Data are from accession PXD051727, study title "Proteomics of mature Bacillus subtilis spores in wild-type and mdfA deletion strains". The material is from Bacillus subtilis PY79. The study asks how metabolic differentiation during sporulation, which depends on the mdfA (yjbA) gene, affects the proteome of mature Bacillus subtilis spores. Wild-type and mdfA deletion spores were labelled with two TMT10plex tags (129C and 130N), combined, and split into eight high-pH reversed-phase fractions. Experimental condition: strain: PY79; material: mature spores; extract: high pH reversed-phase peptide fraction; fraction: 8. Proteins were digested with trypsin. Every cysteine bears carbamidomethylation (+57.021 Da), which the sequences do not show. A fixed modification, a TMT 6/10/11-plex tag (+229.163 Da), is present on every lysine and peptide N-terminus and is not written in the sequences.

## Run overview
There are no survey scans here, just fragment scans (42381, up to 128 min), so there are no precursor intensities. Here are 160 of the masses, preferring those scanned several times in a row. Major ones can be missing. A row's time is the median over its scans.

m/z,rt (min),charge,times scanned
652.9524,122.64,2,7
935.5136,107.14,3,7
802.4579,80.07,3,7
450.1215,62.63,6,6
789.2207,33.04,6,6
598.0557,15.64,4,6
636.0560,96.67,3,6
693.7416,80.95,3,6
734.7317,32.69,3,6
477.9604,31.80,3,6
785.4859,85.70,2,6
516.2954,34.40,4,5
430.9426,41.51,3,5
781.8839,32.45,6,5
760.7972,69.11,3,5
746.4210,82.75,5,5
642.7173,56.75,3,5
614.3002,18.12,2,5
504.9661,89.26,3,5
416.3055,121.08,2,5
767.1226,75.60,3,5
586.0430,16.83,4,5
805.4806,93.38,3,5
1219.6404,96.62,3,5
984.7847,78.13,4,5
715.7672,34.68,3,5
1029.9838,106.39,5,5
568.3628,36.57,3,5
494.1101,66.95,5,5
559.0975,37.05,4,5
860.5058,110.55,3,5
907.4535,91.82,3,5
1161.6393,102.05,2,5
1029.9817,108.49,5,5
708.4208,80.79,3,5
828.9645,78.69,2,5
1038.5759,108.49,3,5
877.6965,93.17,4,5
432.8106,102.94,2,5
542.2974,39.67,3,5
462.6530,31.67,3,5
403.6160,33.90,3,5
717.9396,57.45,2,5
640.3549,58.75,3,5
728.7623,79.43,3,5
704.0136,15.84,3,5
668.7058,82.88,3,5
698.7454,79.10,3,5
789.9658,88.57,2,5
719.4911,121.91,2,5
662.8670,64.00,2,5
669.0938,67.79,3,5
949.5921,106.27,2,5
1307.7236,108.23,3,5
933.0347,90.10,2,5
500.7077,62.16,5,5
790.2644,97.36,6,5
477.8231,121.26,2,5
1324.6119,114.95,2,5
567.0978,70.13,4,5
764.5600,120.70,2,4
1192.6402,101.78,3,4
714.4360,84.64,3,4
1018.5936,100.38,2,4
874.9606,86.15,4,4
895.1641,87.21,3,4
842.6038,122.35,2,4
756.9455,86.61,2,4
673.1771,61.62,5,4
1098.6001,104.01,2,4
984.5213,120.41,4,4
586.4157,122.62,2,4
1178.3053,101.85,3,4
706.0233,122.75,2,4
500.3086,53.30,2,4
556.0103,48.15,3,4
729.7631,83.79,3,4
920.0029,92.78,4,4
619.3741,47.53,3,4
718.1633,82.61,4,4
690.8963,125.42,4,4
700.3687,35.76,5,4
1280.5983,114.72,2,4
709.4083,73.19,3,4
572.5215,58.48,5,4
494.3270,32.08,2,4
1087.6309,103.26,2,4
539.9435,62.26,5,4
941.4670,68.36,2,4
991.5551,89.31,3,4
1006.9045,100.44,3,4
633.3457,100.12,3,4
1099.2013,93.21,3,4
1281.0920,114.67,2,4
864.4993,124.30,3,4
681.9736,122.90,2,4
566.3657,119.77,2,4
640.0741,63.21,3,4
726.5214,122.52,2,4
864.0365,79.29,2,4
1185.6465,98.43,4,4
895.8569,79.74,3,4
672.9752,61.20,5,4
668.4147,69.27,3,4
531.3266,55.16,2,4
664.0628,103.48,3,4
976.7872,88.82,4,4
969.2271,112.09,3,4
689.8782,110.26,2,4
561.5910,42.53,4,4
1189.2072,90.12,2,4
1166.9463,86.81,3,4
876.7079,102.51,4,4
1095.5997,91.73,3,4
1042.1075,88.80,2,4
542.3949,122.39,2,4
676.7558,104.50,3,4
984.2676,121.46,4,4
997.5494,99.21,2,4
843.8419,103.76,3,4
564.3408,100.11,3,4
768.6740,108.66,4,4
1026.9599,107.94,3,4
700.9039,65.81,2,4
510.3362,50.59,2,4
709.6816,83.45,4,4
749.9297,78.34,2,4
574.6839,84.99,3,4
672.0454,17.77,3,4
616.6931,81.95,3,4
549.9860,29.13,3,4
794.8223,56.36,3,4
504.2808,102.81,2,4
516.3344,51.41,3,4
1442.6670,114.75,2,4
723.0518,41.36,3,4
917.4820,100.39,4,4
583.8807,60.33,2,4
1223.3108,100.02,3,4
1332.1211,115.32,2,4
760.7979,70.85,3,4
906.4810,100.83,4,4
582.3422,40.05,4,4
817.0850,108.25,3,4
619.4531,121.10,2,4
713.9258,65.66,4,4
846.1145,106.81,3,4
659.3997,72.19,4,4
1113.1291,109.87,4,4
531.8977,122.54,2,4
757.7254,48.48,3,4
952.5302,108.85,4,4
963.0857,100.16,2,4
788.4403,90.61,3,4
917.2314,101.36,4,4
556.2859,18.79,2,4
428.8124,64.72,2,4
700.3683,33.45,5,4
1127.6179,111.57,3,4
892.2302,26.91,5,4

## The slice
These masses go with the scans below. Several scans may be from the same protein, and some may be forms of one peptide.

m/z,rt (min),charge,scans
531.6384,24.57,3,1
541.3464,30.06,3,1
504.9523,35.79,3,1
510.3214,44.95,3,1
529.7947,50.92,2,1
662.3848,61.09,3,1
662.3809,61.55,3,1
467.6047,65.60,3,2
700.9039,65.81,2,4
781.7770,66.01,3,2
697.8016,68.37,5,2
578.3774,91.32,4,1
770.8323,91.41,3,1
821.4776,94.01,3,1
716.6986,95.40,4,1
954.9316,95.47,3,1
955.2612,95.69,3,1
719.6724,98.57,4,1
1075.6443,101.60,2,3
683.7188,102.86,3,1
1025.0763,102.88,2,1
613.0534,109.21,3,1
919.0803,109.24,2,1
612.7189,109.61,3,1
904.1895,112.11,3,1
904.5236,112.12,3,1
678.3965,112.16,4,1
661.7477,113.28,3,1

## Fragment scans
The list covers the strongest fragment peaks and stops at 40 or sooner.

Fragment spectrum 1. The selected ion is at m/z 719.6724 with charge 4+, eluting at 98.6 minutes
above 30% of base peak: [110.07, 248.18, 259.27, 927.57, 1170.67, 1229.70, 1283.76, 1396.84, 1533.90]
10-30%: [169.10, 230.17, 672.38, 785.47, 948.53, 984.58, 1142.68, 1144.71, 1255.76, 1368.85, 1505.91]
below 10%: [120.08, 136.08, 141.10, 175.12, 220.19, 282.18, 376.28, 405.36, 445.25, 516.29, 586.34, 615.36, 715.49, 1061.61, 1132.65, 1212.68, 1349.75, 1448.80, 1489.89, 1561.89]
Assigned peaks:
110.07 → immonium H
136.08 → immonium Y
141.10 → int(PA-CO)
169.10 → int(PA)
175.12 → y1
230.17 → intact tag
282.18 → int(IPA)
445.25 → y4
516.29 → y5
615.36 → y6
672.38 → y7
715.49 → b3
785.47 → y8
927.57 → b5
948.53 → y9
1061.61 → y10
1132.65 → y11
1142.68 → a7
1170.67 → b7
1212.68 → y12-NH3
1229.70 → y12
1255.76 → a8
1283.76 → b8
1368.85 → a9
1396.84 → b9
1505.91 → a10
1533.90 → b10
Likeliest peptide: GAKPN[+0.9840]GWLLHIPAIYLGVAQAAR [secure]

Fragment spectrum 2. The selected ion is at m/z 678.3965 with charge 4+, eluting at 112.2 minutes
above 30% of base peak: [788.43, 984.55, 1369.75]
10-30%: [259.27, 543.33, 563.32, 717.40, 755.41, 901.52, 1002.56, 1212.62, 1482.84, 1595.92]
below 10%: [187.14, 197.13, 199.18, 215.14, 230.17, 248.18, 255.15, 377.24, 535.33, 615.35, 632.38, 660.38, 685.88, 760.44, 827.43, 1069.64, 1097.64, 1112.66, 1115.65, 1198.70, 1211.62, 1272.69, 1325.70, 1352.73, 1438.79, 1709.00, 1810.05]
Assigned peaks:
187.14 → int(LT-CO)
197.13 → int(LT-H2O)
215.14 → int(LT)
230.17 → intact tag
255.15 → y2-NH3
377.24 → b1
535.33 → a2
543.33 → y5
563.32 → b2
615.35 → int(PCK)
632.38 → a3
660.38 → b3
717.40 → b4
755.41 → y7
760.44 → a5
788.43 → b5
827.43 → int(PCKPD)
901.52 → b6
984.55 → b7-H2O
1002.56 → b7
1097.64 → b8-H2O
1112.66 → y8
1115.65 → b8
1272.69 → y9
1352.73 → y10-NH3
1369.75 → y10
1482.84 → y11
1595.92 → y12
1709.00 → y13
1810.05 → y14
Likeliest peptide: FWPGALTLILPCKPDALSPR [secure]

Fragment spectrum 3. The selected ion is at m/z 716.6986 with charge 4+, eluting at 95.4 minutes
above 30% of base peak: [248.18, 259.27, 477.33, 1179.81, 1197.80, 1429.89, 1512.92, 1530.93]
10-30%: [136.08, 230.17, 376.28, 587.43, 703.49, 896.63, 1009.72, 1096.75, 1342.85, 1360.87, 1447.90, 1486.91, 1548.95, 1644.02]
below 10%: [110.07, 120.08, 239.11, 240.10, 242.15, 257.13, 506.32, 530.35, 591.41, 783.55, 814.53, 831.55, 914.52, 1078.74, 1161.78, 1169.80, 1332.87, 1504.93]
Assigned peaks:
136.08 → immonium Y
230.17 → intact tag
242.15 → int(LQ)
257.13 → int(QQ)
376.28 → y1
477.33 → y2
587.43 → b1
703.49 → y4
783.55 → b3
814.53 → y5-NH3
831.55 → y5
896.63 → b4
1009.72 → b5
1078.74 → b6-H2O
1096.75 → b6
1169.80 → a7
1197.80 → b7
1332.87 → a8
1342.85 → b8-H2O
1360.87 → b8
1429.89 → b9-H2O
1447.90 → b9
1530.93 → b10-H2O
1548.95 → b10
1644.02 → b11-H2O
Likeliest peptide: KPVIISTYSTLLQQQILTK selected as M+2 [probable]

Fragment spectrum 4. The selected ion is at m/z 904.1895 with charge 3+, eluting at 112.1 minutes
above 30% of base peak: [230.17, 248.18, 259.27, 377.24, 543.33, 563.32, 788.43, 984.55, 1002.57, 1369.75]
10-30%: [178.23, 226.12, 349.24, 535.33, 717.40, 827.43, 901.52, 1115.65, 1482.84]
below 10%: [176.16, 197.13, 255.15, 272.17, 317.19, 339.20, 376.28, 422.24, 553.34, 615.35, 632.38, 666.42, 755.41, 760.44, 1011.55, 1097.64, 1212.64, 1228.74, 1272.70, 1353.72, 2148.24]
The same neutral mass as scan 2, at another charge and at about the same time. Recurring here: that scan's b6, b7, b8, y5, y7, y9, y10 and y11.
Assigned peaks:
226.12 → int(PGA)
230.17 → intact tag
255.15 → y2-NH3
272.17 → y2
339.20 → int(PGAL)
349.24 → a1
377.24 → b1
535.33 → a2
543.33 → y5
553.34 → int(PGALTL)
563.32 → b2
615.35 → int(PCK)
632.38 → a3
717.40 → b4
755.41 → y7
760.44 → a5
788.43 → b5
827.43 → int(PCKPD)
901.52 → b6
984.55 → b7-H2O
1002.57 → b7
1097.64 → b8-H2O
1115.65 → b8
1228.74 → b9
1272.70 → y9
1369.75 → y10
1482.84 → y11
2148.24 → y18
Likeliest peptide: FWPGALTLILPCKPDALSPR [secure]

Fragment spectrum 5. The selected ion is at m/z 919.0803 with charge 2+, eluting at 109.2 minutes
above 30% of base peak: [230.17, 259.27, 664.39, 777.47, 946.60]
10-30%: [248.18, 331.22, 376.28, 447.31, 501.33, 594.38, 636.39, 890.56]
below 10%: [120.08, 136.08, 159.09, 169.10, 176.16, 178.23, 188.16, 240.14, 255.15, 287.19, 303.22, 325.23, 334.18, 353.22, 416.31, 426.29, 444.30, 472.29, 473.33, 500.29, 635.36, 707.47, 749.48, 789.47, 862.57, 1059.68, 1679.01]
Assigned peaks:
120.08 → immonium F
136.08 → immonium Y
169.10 → int(PA)
230.17 → intact tag
240.14 → int(PAA)
303.22 → a1
331.22 → b1
334.18 → int(IGY)
353.22 → int(IPAA)
376.28 → y1
416.31 → a2
426.29 → b2-H2O
444.30 → b2
447.31 → y2
473.33 → a3
500.29 → int(PAALF)
501.33 → b3
594.38 → y3
636.39 → a4
664.39 → b4
707.47 → y4
749.48 → a5
777.47 → b5
890.56 → b6
946.60 → y7
1059.68 → y8
Likeliest peptide: TIGYLIPAALFAK selected as M+1 [secure]

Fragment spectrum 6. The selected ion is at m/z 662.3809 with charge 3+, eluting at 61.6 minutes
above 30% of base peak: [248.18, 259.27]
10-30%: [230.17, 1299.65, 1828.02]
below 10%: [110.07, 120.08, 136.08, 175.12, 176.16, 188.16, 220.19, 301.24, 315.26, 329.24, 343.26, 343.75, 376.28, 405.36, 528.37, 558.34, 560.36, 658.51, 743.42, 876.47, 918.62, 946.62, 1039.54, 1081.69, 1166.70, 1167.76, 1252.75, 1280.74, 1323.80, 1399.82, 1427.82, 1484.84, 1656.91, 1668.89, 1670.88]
Assigned peaks:
120.08 → immonium F
136.08 → immonium Y
175.12 → y1
230.17 → intact tag
301.24 → a1
329.24 → b1
343.75 → b2++
558.34 → y5
658.51 → a2
876.47 → y8
918.62 → a4
946.62 → b4
1039.54 → y9
1166.70 → b6
1252.75 → a7
1280.74 → b7
1299.65 → y11
1399.82 → a8
1427.82 → b8
1484.84 → b9
1656.91 → y12
Likeliest peptide: VKPYYGNFGINVR [secure]

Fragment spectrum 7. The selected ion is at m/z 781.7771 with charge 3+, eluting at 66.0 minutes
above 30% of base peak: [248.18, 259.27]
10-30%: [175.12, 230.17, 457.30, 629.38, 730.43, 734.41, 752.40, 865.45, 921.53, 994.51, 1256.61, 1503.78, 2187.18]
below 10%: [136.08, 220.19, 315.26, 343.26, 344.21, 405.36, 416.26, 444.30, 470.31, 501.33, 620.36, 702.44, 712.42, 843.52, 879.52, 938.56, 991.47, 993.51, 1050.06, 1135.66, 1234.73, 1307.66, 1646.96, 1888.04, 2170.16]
Assigned peaks:
136.08 → immonium Y
175.12 → y1
230.17 → intact tag
344.21 → b1
457.30 → b2
470.31 → y4
620.36 → b3
734.41 → b4
865.45 → b5
921.53 → y8-NH3
938.56 → y8
993.51 → b6
1135.66 → y10-NH3
1234.73 → y11-NH3
Likeliest peptide: NIYNMQVVTIPTNRPVVR [secure]

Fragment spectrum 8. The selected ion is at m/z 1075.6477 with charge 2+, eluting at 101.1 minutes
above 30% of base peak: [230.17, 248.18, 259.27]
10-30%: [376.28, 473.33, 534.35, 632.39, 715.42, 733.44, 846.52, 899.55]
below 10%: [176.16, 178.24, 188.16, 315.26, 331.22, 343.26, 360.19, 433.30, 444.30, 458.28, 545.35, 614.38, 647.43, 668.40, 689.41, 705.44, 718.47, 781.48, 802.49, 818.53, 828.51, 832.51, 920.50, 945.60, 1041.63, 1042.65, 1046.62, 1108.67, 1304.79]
Assigned peaks:
230.17 → intact tag
331.22 → b1
360.19 → int(PVY)
376.28 → y1
433.30 → y2
444.30 → b2
534.35 → y3
545.35 → b3
614.38 → b4-H2O
632.39 → b4
647.43 → y4
715.42 → b5-H2O
718.47 → y5
733.44 → b5
818.53 → a6
828.51 → b6-H2O
832.51 → y6
846.52 → b6
945.60 → y7
1042.65 → b8
1108.67 → y8
1304.79 → y10
Likeliest peptide: TLTSTLPVYLNALTGK [secure]
Likely interfering peptide: NM[+15.9949]LQIIFFPPSIEK (2+, m/z 1076.12): y4 705.44, y5 802.49, y6 899.55, y7 1046.62

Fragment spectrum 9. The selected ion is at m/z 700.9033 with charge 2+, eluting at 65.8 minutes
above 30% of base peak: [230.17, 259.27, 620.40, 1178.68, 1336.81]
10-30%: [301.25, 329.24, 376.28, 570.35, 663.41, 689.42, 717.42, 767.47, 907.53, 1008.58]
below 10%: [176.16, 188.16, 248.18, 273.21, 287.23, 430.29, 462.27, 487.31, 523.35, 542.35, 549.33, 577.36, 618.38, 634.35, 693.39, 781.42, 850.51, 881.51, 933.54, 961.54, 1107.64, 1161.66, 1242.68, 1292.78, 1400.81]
Assigned peaks:
230.17 → intact tag
301.25 → a1
329.24 → b1
376.28 → y1
430.29 → b2
487.31 → b3
523.35 → y2
570.35 → b4-CH4SO
620.40 → y3
634.35 → b4
717.42 → b5-CH4SO
767.47 → y4
781.42 → b5
850.51 → y5-CH4SO
907.53 → y6-CH4SO
961.54 → b7-CH4SO
1008.58 → y7-CH4SO
1400.81 → prec
Likeliest peptide: VTGM[+15.9949]FPFK [secure]

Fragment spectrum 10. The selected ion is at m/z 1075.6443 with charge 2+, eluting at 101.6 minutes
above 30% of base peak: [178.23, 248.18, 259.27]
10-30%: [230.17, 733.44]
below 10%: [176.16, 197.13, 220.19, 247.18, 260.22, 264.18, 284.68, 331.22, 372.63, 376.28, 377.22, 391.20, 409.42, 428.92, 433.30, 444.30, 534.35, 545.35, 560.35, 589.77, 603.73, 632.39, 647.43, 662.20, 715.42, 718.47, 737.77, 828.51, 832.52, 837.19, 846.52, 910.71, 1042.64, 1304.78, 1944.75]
The same precursor as scan 8. Recurring here: scan 8's b8, y1, y2, y3, y4, y5, y6 and y10.
Assigned peaks:
230.17 → intact tag
331.22 → b1
376.28 → y1
391.20 → int(YLN)
433.30 → y2
444.30 → b2
534.35 → y3
545.35 → b3
632.39 → b4
647.43 → y4
715.42 → b5-H2O
718.47 → y5
733.44 → b5
828.51 → b6-H2O
832.52 → y6
846.52 → b6
1042.64 → b8
1304.78 → y10
Likeliest peptide: TLTSTLPVYLNALTGK [secure]

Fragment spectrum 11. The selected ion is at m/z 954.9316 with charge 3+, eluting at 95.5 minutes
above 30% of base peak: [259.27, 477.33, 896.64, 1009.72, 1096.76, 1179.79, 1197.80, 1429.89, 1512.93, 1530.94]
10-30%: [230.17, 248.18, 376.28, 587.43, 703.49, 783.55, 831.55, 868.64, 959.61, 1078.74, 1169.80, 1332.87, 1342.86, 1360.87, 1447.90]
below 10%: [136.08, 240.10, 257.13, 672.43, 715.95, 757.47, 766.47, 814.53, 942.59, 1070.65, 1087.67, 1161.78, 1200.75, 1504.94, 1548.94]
Assigned peaks:
136.08 → immonium Y
230.17 → intact tag
257.13 → int(QQ)
376.28 → y1
477.33 → y2
587.43 → b1
703.49 → y4
783.55 → b3
814.53 → y5-NH3
831.55 → y5
868.64 → a4
896.64 → b4
942.59 → y6-NH3
959.61 → y6
1009.72 → b5
1070.65 → y7-NH3
1078.74 → b6-H2O
1087.67 → y7
1096.76 → b6
1169.80 → a7
1179.79 → b7-H2O
1197.80 → b7
1200.75 → y8
1332.87 → a8
1342.86 → b8-H2O
1360.87 → b8
1429.89 → b9-H2O
1447.90 → b9
1530.94 → b10-H2O
1548.94 → b10
Likeliest peptide: KPVIISTYSTLLQQQILTK selected as M+1 [secure]

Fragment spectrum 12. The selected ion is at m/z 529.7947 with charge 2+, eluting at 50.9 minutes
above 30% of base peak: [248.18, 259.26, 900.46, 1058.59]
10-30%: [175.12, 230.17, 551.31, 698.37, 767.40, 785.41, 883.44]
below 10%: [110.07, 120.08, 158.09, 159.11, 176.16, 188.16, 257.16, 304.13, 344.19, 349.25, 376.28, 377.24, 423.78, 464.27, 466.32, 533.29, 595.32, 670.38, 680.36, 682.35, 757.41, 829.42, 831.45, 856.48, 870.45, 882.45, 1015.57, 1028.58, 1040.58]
Assigned peaks:
120.08 → immonium F
158.09 → y1-NH3
175.12 → y1
230.17 → intact tag
257.16 → y2-NH3
344.19 → y3-NH3
349.25 → a1
377.24 → b1
464.27 → b2
533.29 → b3-H2O
551.31 → b3
595.32 → y5
670.38 → a4
680.36 → b4-H2O
682.35 → y6
698.37 → b4
757.41 → a5
767.40 → b5-H2O
785.41 → b5
1058.59 → prec
Likeliest peptide: FSSFSVR [secure]

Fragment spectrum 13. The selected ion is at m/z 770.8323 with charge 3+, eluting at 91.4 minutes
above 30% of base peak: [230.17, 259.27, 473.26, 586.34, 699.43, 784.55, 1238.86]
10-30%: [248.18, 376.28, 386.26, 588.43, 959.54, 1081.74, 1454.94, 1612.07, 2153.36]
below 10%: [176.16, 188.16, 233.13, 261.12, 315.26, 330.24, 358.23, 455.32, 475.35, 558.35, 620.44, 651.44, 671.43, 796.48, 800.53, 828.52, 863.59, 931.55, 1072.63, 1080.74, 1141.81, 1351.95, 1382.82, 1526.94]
Assigned peaks:
230.17 → intact tag
233.13 → int(PY-CO)
261.12 → int(PY)
330.24 → a1
358.23 → b1
376.28 → y1
455.32 → int(PK)
473.26 → b2
475.35 → y2
558.35 → a3
586.34 → b3
588.43 → y3
651.44 → int(PKPV)
671.43 → a4
699.43 → b4
784.55 → y5
796.48 → b5
828.52 → int(PYLPK)
863.59 → int(PKPVLV)
931.55 → a6
959.54 → b6
1072.63 → b7
1141.81 → y6
1238.86 → y7
1351.95 → y8
1526.94 → b9
1612.07 → y10
Likeliest peptide: QDLIPYLPKPVLVK [secure]

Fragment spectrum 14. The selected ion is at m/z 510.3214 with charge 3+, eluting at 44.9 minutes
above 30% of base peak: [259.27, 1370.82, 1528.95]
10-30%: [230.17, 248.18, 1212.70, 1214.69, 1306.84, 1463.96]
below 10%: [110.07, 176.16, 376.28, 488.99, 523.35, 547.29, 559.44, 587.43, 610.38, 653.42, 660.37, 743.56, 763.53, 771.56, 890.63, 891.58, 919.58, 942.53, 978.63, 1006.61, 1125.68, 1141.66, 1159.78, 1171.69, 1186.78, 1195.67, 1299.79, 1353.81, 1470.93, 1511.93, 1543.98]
Assigned peaks:
230.17 → intact tag
376.28 → y1
523.35 → y2
559.44 → a1
587.43 → b1
610.38 → y3
763.53 → a3
891.58 → a4
919.58 → b4
942.53 → y6
1006.61 → b5
1528.95 → prec
Likeliest peptide: KGFQSFK [probable]

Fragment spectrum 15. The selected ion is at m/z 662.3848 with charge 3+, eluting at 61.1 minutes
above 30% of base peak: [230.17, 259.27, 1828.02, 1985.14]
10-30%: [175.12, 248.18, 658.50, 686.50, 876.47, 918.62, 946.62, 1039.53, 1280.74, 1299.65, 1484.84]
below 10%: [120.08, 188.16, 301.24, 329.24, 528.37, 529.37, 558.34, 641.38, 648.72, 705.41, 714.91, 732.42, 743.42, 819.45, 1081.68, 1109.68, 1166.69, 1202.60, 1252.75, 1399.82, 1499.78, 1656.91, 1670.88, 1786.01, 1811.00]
Same precursor as scan 6 and at about the same time. Shared peaks include scan 6's b7, b9, y1, y5, y8, y9, y11 and y12.
Assigned peaks:
120.08 → immonium F
175.12 → y1
230.17 → intact tag
301.24 → a1
329.24 → b1
558.34 → y5
658.50 → a2
686.50 → b2
705.41 → y6
819.45 → y7
876.47 → y8
918.62 → a4
946.62 → b4
1039.53 → y9
1081.68 → a5
1109.68 → b5
1202.60 → y10
1252.75 → a7
1280.74 → b7
1299.65 → y11
1484.84 → b9
1656.91 → y12
1985.14 → prec
Likeliest peptide: VKPYYGNFGINVR [secure]

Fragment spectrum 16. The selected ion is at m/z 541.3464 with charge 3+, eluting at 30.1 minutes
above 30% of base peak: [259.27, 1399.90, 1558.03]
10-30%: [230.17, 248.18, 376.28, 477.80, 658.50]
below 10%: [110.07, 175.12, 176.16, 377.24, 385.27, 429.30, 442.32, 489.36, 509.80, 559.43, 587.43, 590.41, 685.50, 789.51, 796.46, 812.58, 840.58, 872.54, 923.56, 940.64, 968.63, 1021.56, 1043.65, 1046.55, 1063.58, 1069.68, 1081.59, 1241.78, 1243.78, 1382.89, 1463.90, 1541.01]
Assigned peaks:
230.17 → intact tag
376.28 → y1
489.36 → y2
559.43 → a1
587.43 → b1
590.41 → y3
658.50 → a2
789.51 → y5
840.58 → b4-CH4SO
872.54 → y6-CH4SO
968.63 → b5-CH4SO
1069.68 → b6-CH4SO
Likeliest peptide: KVM[+15.9949]AQTIK [probable]

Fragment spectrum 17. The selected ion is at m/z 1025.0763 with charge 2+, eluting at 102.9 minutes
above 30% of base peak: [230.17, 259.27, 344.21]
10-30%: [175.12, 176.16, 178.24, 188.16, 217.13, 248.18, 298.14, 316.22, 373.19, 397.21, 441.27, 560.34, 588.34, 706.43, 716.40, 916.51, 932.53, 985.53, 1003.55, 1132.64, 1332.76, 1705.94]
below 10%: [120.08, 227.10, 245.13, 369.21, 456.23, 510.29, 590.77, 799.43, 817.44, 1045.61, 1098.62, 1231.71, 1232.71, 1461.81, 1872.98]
Assigned peaks:
120.08 → immonium F
175.12 → y1
217.13 → int(PF-CO)
227.10 → int(PE)
230.17 → intact tag
245.13 → int(PF)
298.14 → int(PEA)
316.22 → a1
344.21 → b1
373.19 → int(PFQ)
397.21 → int(PEAV)
441.27 → b2
510.29 → int(PEAVL)
560.34 → a3
588.34 → b3
706.43 → y6
716.40 → b4
799.43 → b5-H2O
817.44 → b5
916.51 → b6
932.53 → y8
985.53 → b7-H2O
1003.55 → b7
1045.61 → y9
1098.62 → b8-H2O
1132.64 → y10
1231.71 → y11
1232.71 → y11 M+1
1332.76 → y12
Likeliest peptide: NPFQTVSLPEAVLTFR selected as M+1 [secure]

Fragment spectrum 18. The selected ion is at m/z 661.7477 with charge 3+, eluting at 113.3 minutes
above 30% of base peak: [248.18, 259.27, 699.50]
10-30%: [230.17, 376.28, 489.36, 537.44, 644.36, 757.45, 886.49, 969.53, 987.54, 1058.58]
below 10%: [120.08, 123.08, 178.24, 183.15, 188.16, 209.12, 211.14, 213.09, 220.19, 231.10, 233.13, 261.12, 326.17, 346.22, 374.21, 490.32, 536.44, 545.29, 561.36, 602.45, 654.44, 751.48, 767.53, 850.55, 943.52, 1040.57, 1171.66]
Assigned peaks:
183.15 → int(LP-CO)
211.14 → int(LP)
213.09 → int(ET-H2O)
230.17 → intact tag
231.10 → int(ET)
376.28 → y1
489.36 → y2
545.29 → b2
602.45 → y3
644.36 → b3
699.50 → y4
757.45 → b4
886.49 → b5
969.53 → b6-H2O
987.54 → b6
1040.57 → b7-H2O
1058.58 → b7
1171.66 → b8
Likeliest peptide: WEVLETAILPLIK [secure]

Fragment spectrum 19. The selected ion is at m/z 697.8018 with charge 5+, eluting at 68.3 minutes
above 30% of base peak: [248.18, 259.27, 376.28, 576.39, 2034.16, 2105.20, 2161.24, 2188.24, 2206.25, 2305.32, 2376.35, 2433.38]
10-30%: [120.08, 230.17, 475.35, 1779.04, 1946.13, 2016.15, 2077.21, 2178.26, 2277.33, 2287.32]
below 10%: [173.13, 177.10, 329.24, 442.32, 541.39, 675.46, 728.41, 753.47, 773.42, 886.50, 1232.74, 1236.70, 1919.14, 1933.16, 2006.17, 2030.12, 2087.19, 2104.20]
Assigned peaks:
120.08 → immonium F
230.17 → intact tag
376.28 → y1
475.35 → y2
576.39 → y3
675.46 → y4
1779.04 → b13
2006.17 → a16
2016.15 → b16-H2O
2034.16 → b16
2077.21 → a17
2087.19 → b17-H2O
2105.20 → b17
2178.26 → a18
2188.24 → b18-H2O
2206.25 → b18
2277.33 → a19
2287.32 → b19-H2O
2305.32 → b19
2376.35 → b20
2433.38 → b21
Likeliest peptide: TKVIVPDSAHGTNPASATVAGFETVTVK [probable]

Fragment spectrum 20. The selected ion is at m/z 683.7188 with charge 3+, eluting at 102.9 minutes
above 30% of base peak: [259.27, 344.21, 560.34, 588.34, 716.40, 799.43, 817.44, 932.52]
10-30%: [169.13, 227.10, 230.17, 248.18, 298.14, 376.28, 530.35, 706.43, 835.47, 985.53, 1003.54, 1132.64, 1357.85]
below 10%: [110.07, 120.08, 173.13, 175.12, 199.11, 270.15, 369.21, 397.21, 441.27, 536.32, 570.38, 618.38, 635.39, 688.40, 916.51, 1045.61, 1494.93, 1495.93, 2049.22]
Assigned peaks:
120.08 → immonium F
175.12 → y1
199.11 → int(PE-CO)
227.10 → int(PE)
230.17 → intact tag
298.14 → int(PEA)
344.21 → b1
397.21 → int(PEAV)
441.27 → b2
536.32 → y4
560.34 → a3
588.34 → b3
635.39 → y5
688.40 → a4
706.43 → y6
716.40 → b4
799.43 → b5-H2O
817.44 → b5
835.47 → y7
916.51 → b6
932.52 → y8
985.53 → b7-H2O
1003.54 → b7
1045.61 → y9
1132.64 → y10
Likeliest peptide: NPFQTVSLPEAVLTFR selected as M+1 [secure]

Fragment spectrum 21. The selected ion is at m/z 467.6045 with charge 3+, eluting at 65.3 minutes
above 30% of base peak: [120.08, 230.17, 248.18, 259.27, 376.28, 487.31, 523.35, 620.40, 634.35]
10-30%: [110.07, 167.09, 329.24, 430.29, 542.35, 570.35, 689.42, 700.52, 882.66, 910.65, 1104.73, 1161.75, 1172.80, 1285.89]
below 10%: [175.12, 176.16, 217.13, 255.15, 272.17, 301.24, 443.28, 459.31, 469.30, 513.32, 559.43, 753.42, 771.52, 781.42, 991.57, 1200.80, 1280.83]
The same neutral mass as scan 9, in a different charge state and at about the same time. The peaks in common include scan 9's b1, b2, b3, b4, b5, y1, y2 and y3.
Assigned peaks:
120.08 → immonium F
230.17 → intact tag
301.24 → a1
329.24 → b1
376.28 → y1
430.29 → b2
459.31 → a3
469.30 → b3-H2O
487.31 → b3
523.35 → y2
570.35 → b4-CH4SO
620.40 → y3
634.35 → b4
753.42 → a5
781.42 → b5
Likeliest peptide: VTGM[+15.9949]FPFK [secure]

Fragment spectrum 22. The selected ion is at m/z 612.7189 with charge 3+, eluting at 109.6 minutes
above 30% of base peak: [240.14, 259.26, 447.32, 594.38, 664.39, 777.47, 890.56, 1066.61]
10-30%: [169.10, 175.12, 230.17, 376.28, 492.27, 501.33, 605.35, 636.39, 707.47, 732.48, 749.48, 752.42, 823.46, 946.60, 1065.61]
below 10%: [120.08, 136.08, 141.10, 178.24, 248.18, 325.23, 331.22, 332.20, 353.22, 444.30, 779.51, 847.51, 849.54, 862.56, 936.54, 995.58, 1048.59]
Assigned peaks:
120.08 → immonium F
136.08 → immonium Y
141.10 → int(PA-CO)
169.10 → int(PA)
230.17 → intact tag
240.14 → int(PAA)
331.22 → b1
332.20 → int(ALF)
353.22 → int(IPAA)
376.28 → y1
444.30 → b2
447.32 → y2
501.33 → b3
594.38 → y3
636.39 → a4
664.39 → b4
707.47 → y4
749.48 → a5
777.47 → b5
849.54 → y6
862.56 → a6
890.56 → b6
946.60 → y7
Likeliest peptide: TIGYLIPAALFAK [secure]
Likely interfering peptide: FDIFALIR (2+, m/z 612.37): y1 175.12, b2 492.27, b3 605.35, y6 732.48, b4 752.42, b5 823.46, y7 847.51, b6 936.54

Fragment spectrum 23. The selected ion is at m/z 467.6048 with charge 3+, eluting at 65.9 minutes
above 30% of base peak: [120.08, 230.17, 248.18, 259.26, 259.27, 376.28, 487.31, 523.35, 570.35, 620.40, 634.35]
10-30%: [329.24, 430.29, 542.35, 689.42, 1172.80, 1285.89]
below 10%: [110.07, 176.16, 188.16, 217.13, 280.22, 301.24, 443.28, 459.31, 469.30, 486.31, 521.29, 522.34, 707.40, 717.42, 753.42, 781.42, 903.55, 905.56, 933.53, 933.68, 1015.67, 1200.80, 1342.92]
The same neutral mass as scan 9, at another charge and at about the same time. Shared peaks include that scan's b1, b2, b3, b4, b5, y1, y2 and y3.
Assigned peaks:
120.08 → immonium F
230.17 → intact tag
301.24 → a1
329.24 → b1
376.28 → y1
430.29 → b2
459.31 → a3
469.30 → b3-H2O
487.31 → b3
523.35 → y2
570.35 → b4-CH4SO
620.40 → y3
634.35 → b4
717.42 → b5-CH4SO
753.42 → a5
781.42 → b5
Likeliest peptide: VTGM[+15.9949]FPFK [secure]

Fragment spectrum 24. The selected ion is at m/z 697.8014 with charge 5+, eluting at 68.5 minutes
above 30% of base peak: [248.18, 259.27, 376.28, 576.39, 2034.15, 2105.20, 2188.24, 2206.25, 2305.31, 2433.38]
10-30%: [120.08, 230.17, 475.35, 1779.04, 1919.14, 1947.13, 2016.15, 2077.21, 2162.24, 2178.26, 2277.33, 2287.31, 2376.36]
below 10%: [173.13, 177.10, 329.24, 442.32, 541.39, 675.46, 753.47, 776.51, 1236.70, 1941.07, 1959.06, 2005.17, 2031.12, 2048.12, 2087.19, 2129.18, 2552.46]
The same precursor as scan 19 and at about the same time. Shared peaks include that scan's b18, b19, b20, b21, y1, y2, y3 and y4.
Assigned peaks:
120.08 → immonium F
230.17 → intact tag
376.28 → y1
475.35 → y2
576.39 → y3
675.46 → y4
776.51 → y5
1779.04 → b13
1919.14 → a15
1947.13 → b15
2016.15 → b16-H2O
2034.15 → b16
2077.21 → a17
2087.19 → b17-H2O
2105.20 → b17
2178.26 → a18
2188.24 → b18-H2O
2206.25 → b18
2277.33 → a19
2287.31 → b19-H2O
2305.31 → b19
2376.36 → b20
2433.38 → b21
Likeliest peptide: TKVIVPDSAHGTNPASATVAGFETVTVK [probable]

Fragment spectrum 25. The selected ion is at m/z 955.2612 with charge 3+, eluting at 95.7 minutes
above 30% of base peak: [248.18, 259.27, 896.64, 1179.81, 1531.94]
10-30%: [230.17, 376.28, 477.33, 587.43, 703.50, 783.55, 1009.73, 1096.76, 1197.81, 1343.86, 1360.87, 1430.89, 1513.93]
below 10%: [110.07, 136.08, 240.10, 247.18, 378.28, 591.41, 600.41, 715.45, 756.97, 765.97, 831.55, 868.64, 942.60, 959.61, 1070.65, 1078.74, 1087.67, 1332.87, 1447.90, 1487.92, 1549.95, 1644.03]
Assigned peaks:
136.08 → immonium Y
230.17 → intact tag
376.28 → y1
477.33 → y2
587.43 → b1
703.50 → y4
715.45 → b9-H2O++
765.97 → b10-H2O++
783.55 → b3
831.55 → y5
868.64 → a4
896.64 → b4
942.60 → y6-NH3
959.61 → y6
1009.73 → b5
1070.65 → y7-NH3
1078.74 → b6-H2O
1087.67 → y7
1096.76 → b6
1197.81 → b7
1332.87 → a8
1360.87 → b8
1447.90 → b9
1644.03 → b11-H2O
Likeliest peptide: KPVIISTYSTLLQQQILTK selected as M+2 [secure]

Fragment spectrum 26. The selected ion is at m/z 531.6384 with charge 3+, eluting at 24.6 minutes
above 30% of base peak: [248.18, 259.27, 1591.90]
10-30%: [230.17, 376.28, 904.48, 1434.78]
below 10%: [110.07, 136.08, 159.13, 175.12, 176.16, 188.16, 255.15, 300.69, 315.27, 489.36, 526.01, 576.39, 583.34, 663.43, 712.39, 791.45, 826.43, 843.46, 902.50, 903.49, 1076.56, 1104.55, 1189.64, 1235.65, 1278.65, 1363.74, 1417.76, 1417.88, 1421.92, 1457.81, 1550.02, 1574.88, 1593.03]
Assigned peaks:
230.17 → intact tag
300.69 → b3++
376.28 → y1
489.36 → y2
576.39 → y3
583.34 → b3-NH3
663.43 → y4
712.39 → b4-NH3
826.43 → b5-NH3
843.46 → b5
1076.56 → a8
1104.55 → b8
Likeliest peptide: VRDENSSSLK [probable]

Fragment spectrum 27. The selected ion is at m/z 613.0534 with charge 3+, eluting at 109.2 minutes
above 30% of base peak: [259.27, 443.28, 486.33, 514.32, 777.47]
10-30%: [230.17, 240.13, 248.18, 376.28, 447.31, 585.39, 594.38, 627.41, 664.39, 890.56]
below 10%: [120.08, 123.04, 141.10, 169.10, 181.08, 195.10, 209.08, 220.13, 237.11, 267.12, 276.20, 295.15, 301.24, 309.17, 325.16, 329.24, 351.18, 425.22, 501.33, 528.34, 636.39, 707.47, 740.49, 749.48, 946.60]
Assigned peaks:
120.08 → immonium F
230.17 → intact tag
240.13 → int(PAA)
376.28 → y1
447.31 → y2
501.33 → b3
594.38 → y3
636.39 → a4
664.39 → b4
707.47 → y4
749.48 → a5
777.47 → b5
890.56 → b6
946.60 → y7
Likeliest peptide: TIGYLIPAALFAK selected as M+1 [secure]

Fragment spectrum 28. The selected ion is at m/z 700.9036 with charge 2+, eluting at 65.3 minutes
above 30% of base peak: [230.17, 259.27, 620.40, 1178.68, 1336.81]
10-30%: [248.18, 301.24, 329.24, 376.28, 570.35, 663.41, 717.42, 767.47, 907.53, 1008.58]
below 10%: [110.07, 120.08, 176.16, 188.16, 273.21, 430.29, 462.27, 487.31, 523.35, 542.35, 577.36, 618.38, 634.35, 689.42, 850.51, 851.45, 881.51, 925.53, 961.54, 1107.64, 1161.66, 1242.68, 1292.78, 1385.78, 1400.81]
The same neutral mass as scan 23, at another charge. Shared peaks include scan 23's b1, b2, b3, b4, y1, y2 and y3.
Assigned peaks:
120.08 → immonium F
230.17 → intact tag
301.24 → a1
329.24 → b1
376.28 → y1
430.29 → b2
487.31 → b3
523.35 → y2
570.35 → b4-CH4SO
620.40 → y3
634.35 → b4
717.42 → b5-CH4SO
767.47 → y4
850.51 → y5-CH4SO
907.53 → y6-CH4SO
961.54 → b7-CH4SO
1008.58 → y7-CH4SO
1400.81 → prec
Likeliest peptide: VTGM[+15.9949]FPFK [secure]

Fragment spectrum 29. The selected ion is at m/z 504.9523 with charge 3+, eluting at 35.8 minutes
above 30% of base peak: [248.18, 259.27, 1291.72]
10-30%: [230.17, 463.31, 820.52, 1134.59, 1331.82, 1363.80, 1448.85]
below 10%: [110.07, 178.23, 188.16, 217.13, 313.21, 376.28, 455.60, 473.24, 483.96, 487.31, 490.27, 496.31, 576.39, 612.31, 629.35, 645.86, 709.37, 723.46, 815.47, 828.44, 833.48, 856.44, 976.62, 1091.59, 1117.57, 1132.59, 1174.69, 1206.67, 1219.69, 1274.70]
Assigned peaks:
230.17 → intact tag
376.28 → y1
463.31 → y2
473.24 → b2-CH4SO
576.39 → y3
723.46 → y4
820.52 → y5
976.62 → y6
Likeliest peptide: M[+15.9949]CRPFISK [probable]

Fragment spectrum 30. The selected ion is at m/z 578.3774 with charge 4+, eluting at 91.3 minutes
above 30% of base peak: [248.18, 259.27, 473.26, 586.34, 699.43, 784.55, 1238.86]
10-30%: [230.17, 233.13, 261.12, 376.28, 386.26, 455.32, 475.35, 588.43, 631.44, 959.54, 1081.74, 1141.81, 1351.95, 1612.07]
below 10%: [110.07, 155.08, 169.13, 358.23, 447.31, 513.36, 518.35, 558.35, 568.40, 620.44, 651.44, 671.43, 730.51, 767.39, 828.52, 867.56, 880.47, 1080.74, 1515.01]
The same neutral mass as scan 13, at another charge and at about the same time. Shared peaks include scan 13's y1, y2, y3, y5, y6, y7, y8 and y10.
Assigned peaks:
230.17 → intact tag
233.13 → int(PY-CO)
261.12 → int(PY)
358.23 → b1
376.28 → y1
455.32 → int(PK)
473.26 → b2
475.35 → y2
558.35 → a3
568.40 → int(LPK)
586.34 → b3
588.43 → y3
651.44 → int(PKPV)
671.43 → a4
699.43 → b4
784.55 → y5
828.52 → int(PYLPK)
959.54 → b6
1141.81 → y6
1238.86 → y7
1351.95 → y8
1515.01 → y9
1612.07 → y10
Likeliest peptide: QDLIPYLPKPVLVK [probable]

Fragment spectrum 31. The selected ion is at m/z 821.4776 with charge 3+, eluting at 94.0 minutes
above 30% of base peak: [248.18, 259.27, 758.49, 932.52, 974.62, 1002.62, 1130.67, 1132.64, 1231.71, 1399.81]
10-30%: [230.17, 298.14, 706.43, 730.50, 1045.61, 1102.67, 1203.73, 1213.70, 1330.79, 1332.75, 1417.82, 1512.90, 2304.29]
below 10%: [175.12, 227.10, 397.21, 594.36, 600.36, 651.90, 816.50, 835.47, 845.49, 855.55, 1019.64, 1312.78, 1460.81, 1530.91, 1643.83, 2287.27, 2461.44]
Assigned peaks:
175.12 → y1
227.10 → int(PE)
230.17 → intact tag
298.14 → int(PEA)
397.21 → int(PEAV)
706.43 → y6
730.50 → a3
758.49 → b3
835.47 → y7
855.55 → b4
932.52 → y8
974.62 → a5
1002.62 → b5
1045.61 → y9
1130.67 → b6
1132.64 → y10
1231.71 → prec++
1312.78 → b8-H2O
1330.79 → b8
1332.75 → y12
1399.81 → b9-H2O
1417.82 → b9
1460.81 → y13
1512.90 → b10-H2O
1530.91 → b10
Likeliest peptide: GKNPFQTVSLPEAVLTFR [secure]

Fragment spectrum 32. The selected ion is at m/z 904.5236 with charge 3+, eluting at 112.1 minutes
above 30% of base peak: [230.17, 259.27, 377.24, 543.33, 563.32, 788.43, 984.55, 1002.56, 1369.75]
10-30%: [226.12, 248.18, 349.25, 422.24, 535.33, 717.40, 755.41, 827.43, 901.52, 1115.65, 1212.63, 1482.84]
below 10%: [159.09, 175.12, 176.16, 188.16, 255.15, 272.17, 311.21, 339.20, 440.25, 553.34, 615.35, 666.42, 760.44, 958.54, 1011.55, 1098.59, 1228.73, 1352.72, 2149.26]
Assigned peaks:
159.09 → immonium W
175.12 → y1
226.12 → int(PGA)
230.17 → intact tag
255.15 → y2-NH3
272.17 → y2
339.20 → int(PGAL)
349.25 → a1
377.24 → b1
440.25 → int(PGALT)
535.33 → a2
543.33 → y5
553.34 → int(PGALTL)
563.32 → b2
615.35 → int(PCK)
717.40 → b4
755.41 → y7
760.44 → a5
788.43 → b5
827.43 → int(PCKPD)
901.52 → b6
984.55 → b7-H2O
1002.56 → b7
1115.65 → b8
1228.73 → b9
1352.72 → y10-NH3
1369.75 → y10
1482.84 → y11
Likeliest peptide: FWPGALTLILPCKPDALSPR selected as M+1 [secure]

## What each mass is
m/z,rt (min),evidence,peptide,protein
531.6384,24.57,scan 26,VRDENSSSLK,ymfM
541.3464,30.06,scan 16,KVM[+15.9949]AQTIK,ymfM
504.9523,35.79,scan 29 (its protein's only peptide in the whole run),M[+15.9949]CRPFISK,spmA (rests on one peptide)
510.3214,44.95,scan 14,KGFQSFK,cheR
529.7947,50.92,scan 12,FSSFSVR,dinG
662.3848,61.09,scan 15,VKPYYGNFGINVR,gcvPB
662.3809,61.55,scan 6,VKPYYGNFGINVR,gcvPB
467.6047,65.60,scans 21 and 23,VTGM[+15.9949]FPFK,secA
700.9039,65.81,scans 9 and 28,VTGM[+15.9949]FPFK,secA
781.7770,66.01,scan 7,NIYNMQVVTIPTNRPVVR,secA
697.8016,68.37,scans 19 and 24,TKVIVPDSAHGTNPASATVAGFETVTVK,gcvPB
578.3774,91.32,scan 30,QDLIPYLPKPVLVK,gcvPB
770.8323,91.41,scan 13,QDLIPYLPKPVLVK,gcvPB
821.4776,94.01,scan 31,GKNPFQTVSLPEAVLTFR,dinG
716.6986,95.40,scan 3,KPVIISTYSTLLQQQILTK selected as M+2,dinG
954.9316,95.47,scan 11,KPVIISTYSTLLQQQILTK selected as M+1,dinG
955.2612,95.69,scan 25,KPVIISTYSTLLQQQILTK selected as M+2,dinG
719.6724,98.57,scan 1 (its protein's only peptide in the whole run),GAKPN[+0.9840]GWLLHIPAIYLGVAQAAR,ydbM (rests on one peptide)
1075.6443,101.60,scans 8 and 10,TLTSTLPVYLNALTGK,secA
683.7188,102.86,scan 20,NPFQTVSLPEAVLTFR selected as M+1,dinG
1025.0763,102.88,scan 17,NPFQTVSLPEAVLTFR selected as M+1,dinG
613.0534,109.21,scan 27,TIGYLIPAALFAK selected as M+1,dinG
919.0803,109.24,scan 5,TIGYLIPAALFAK selected as M+1,dinG
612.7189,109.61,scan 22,TIGYLIPAALFAK,dinG
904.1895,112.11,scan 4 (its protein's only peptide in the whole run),FWPGALTLILPCKPDALSPR,ywlC (rests on one peptide)
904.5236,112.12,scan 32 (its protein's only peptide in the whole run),FWPGALTLILPCKPDALSPR selected as M+1,ywlC (rests on one peptide)
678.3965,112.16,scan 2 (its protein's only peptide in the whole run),FWPGALTLILPCKPDALSPR,ywlC (rests on one peptide)
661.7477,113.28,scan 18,WEVLETAILPLIK,cheR

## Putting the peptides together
- Scans 3, 5, 11, 12, 17, 20, 22, 25, 27 and 31: 5 peptides of 3'-5' exonuclease DinG (dinG, P54394). These scans cover residues 214-220, 291-303, 307-325 and 856-873 of its 931 residues.
- Scans 6, 13, 15, 19, 24 and 30: 3 peptides of Probable glycine dehydrogenase (decarboxylating) subunit 2 (gcvPB, P54377). These scans cover residues 164-191, 293-306 and 324-336 of its 488 residues.
- Scans 7, 8, 9, 10, 21, 23 and 28: 3 peptides of Protein translocase subunit SecA (secA, P28366). These scans cover residues 76-83, 107-122 and 383-400 of its 841 residues.
- Scans 14 and 18: 2 peptides of protein-glutamate O-methyltransferase (cheR, A3F3H3). These scans cover residues 38-44 and 78-90 of its 256 residues.
- Scans 16 and 26: 2 peptides of Uncharacterized membrane protein YmfM (ymfM, O31771). These scans cover residues 215-224 and 271-278 of its 288 residues.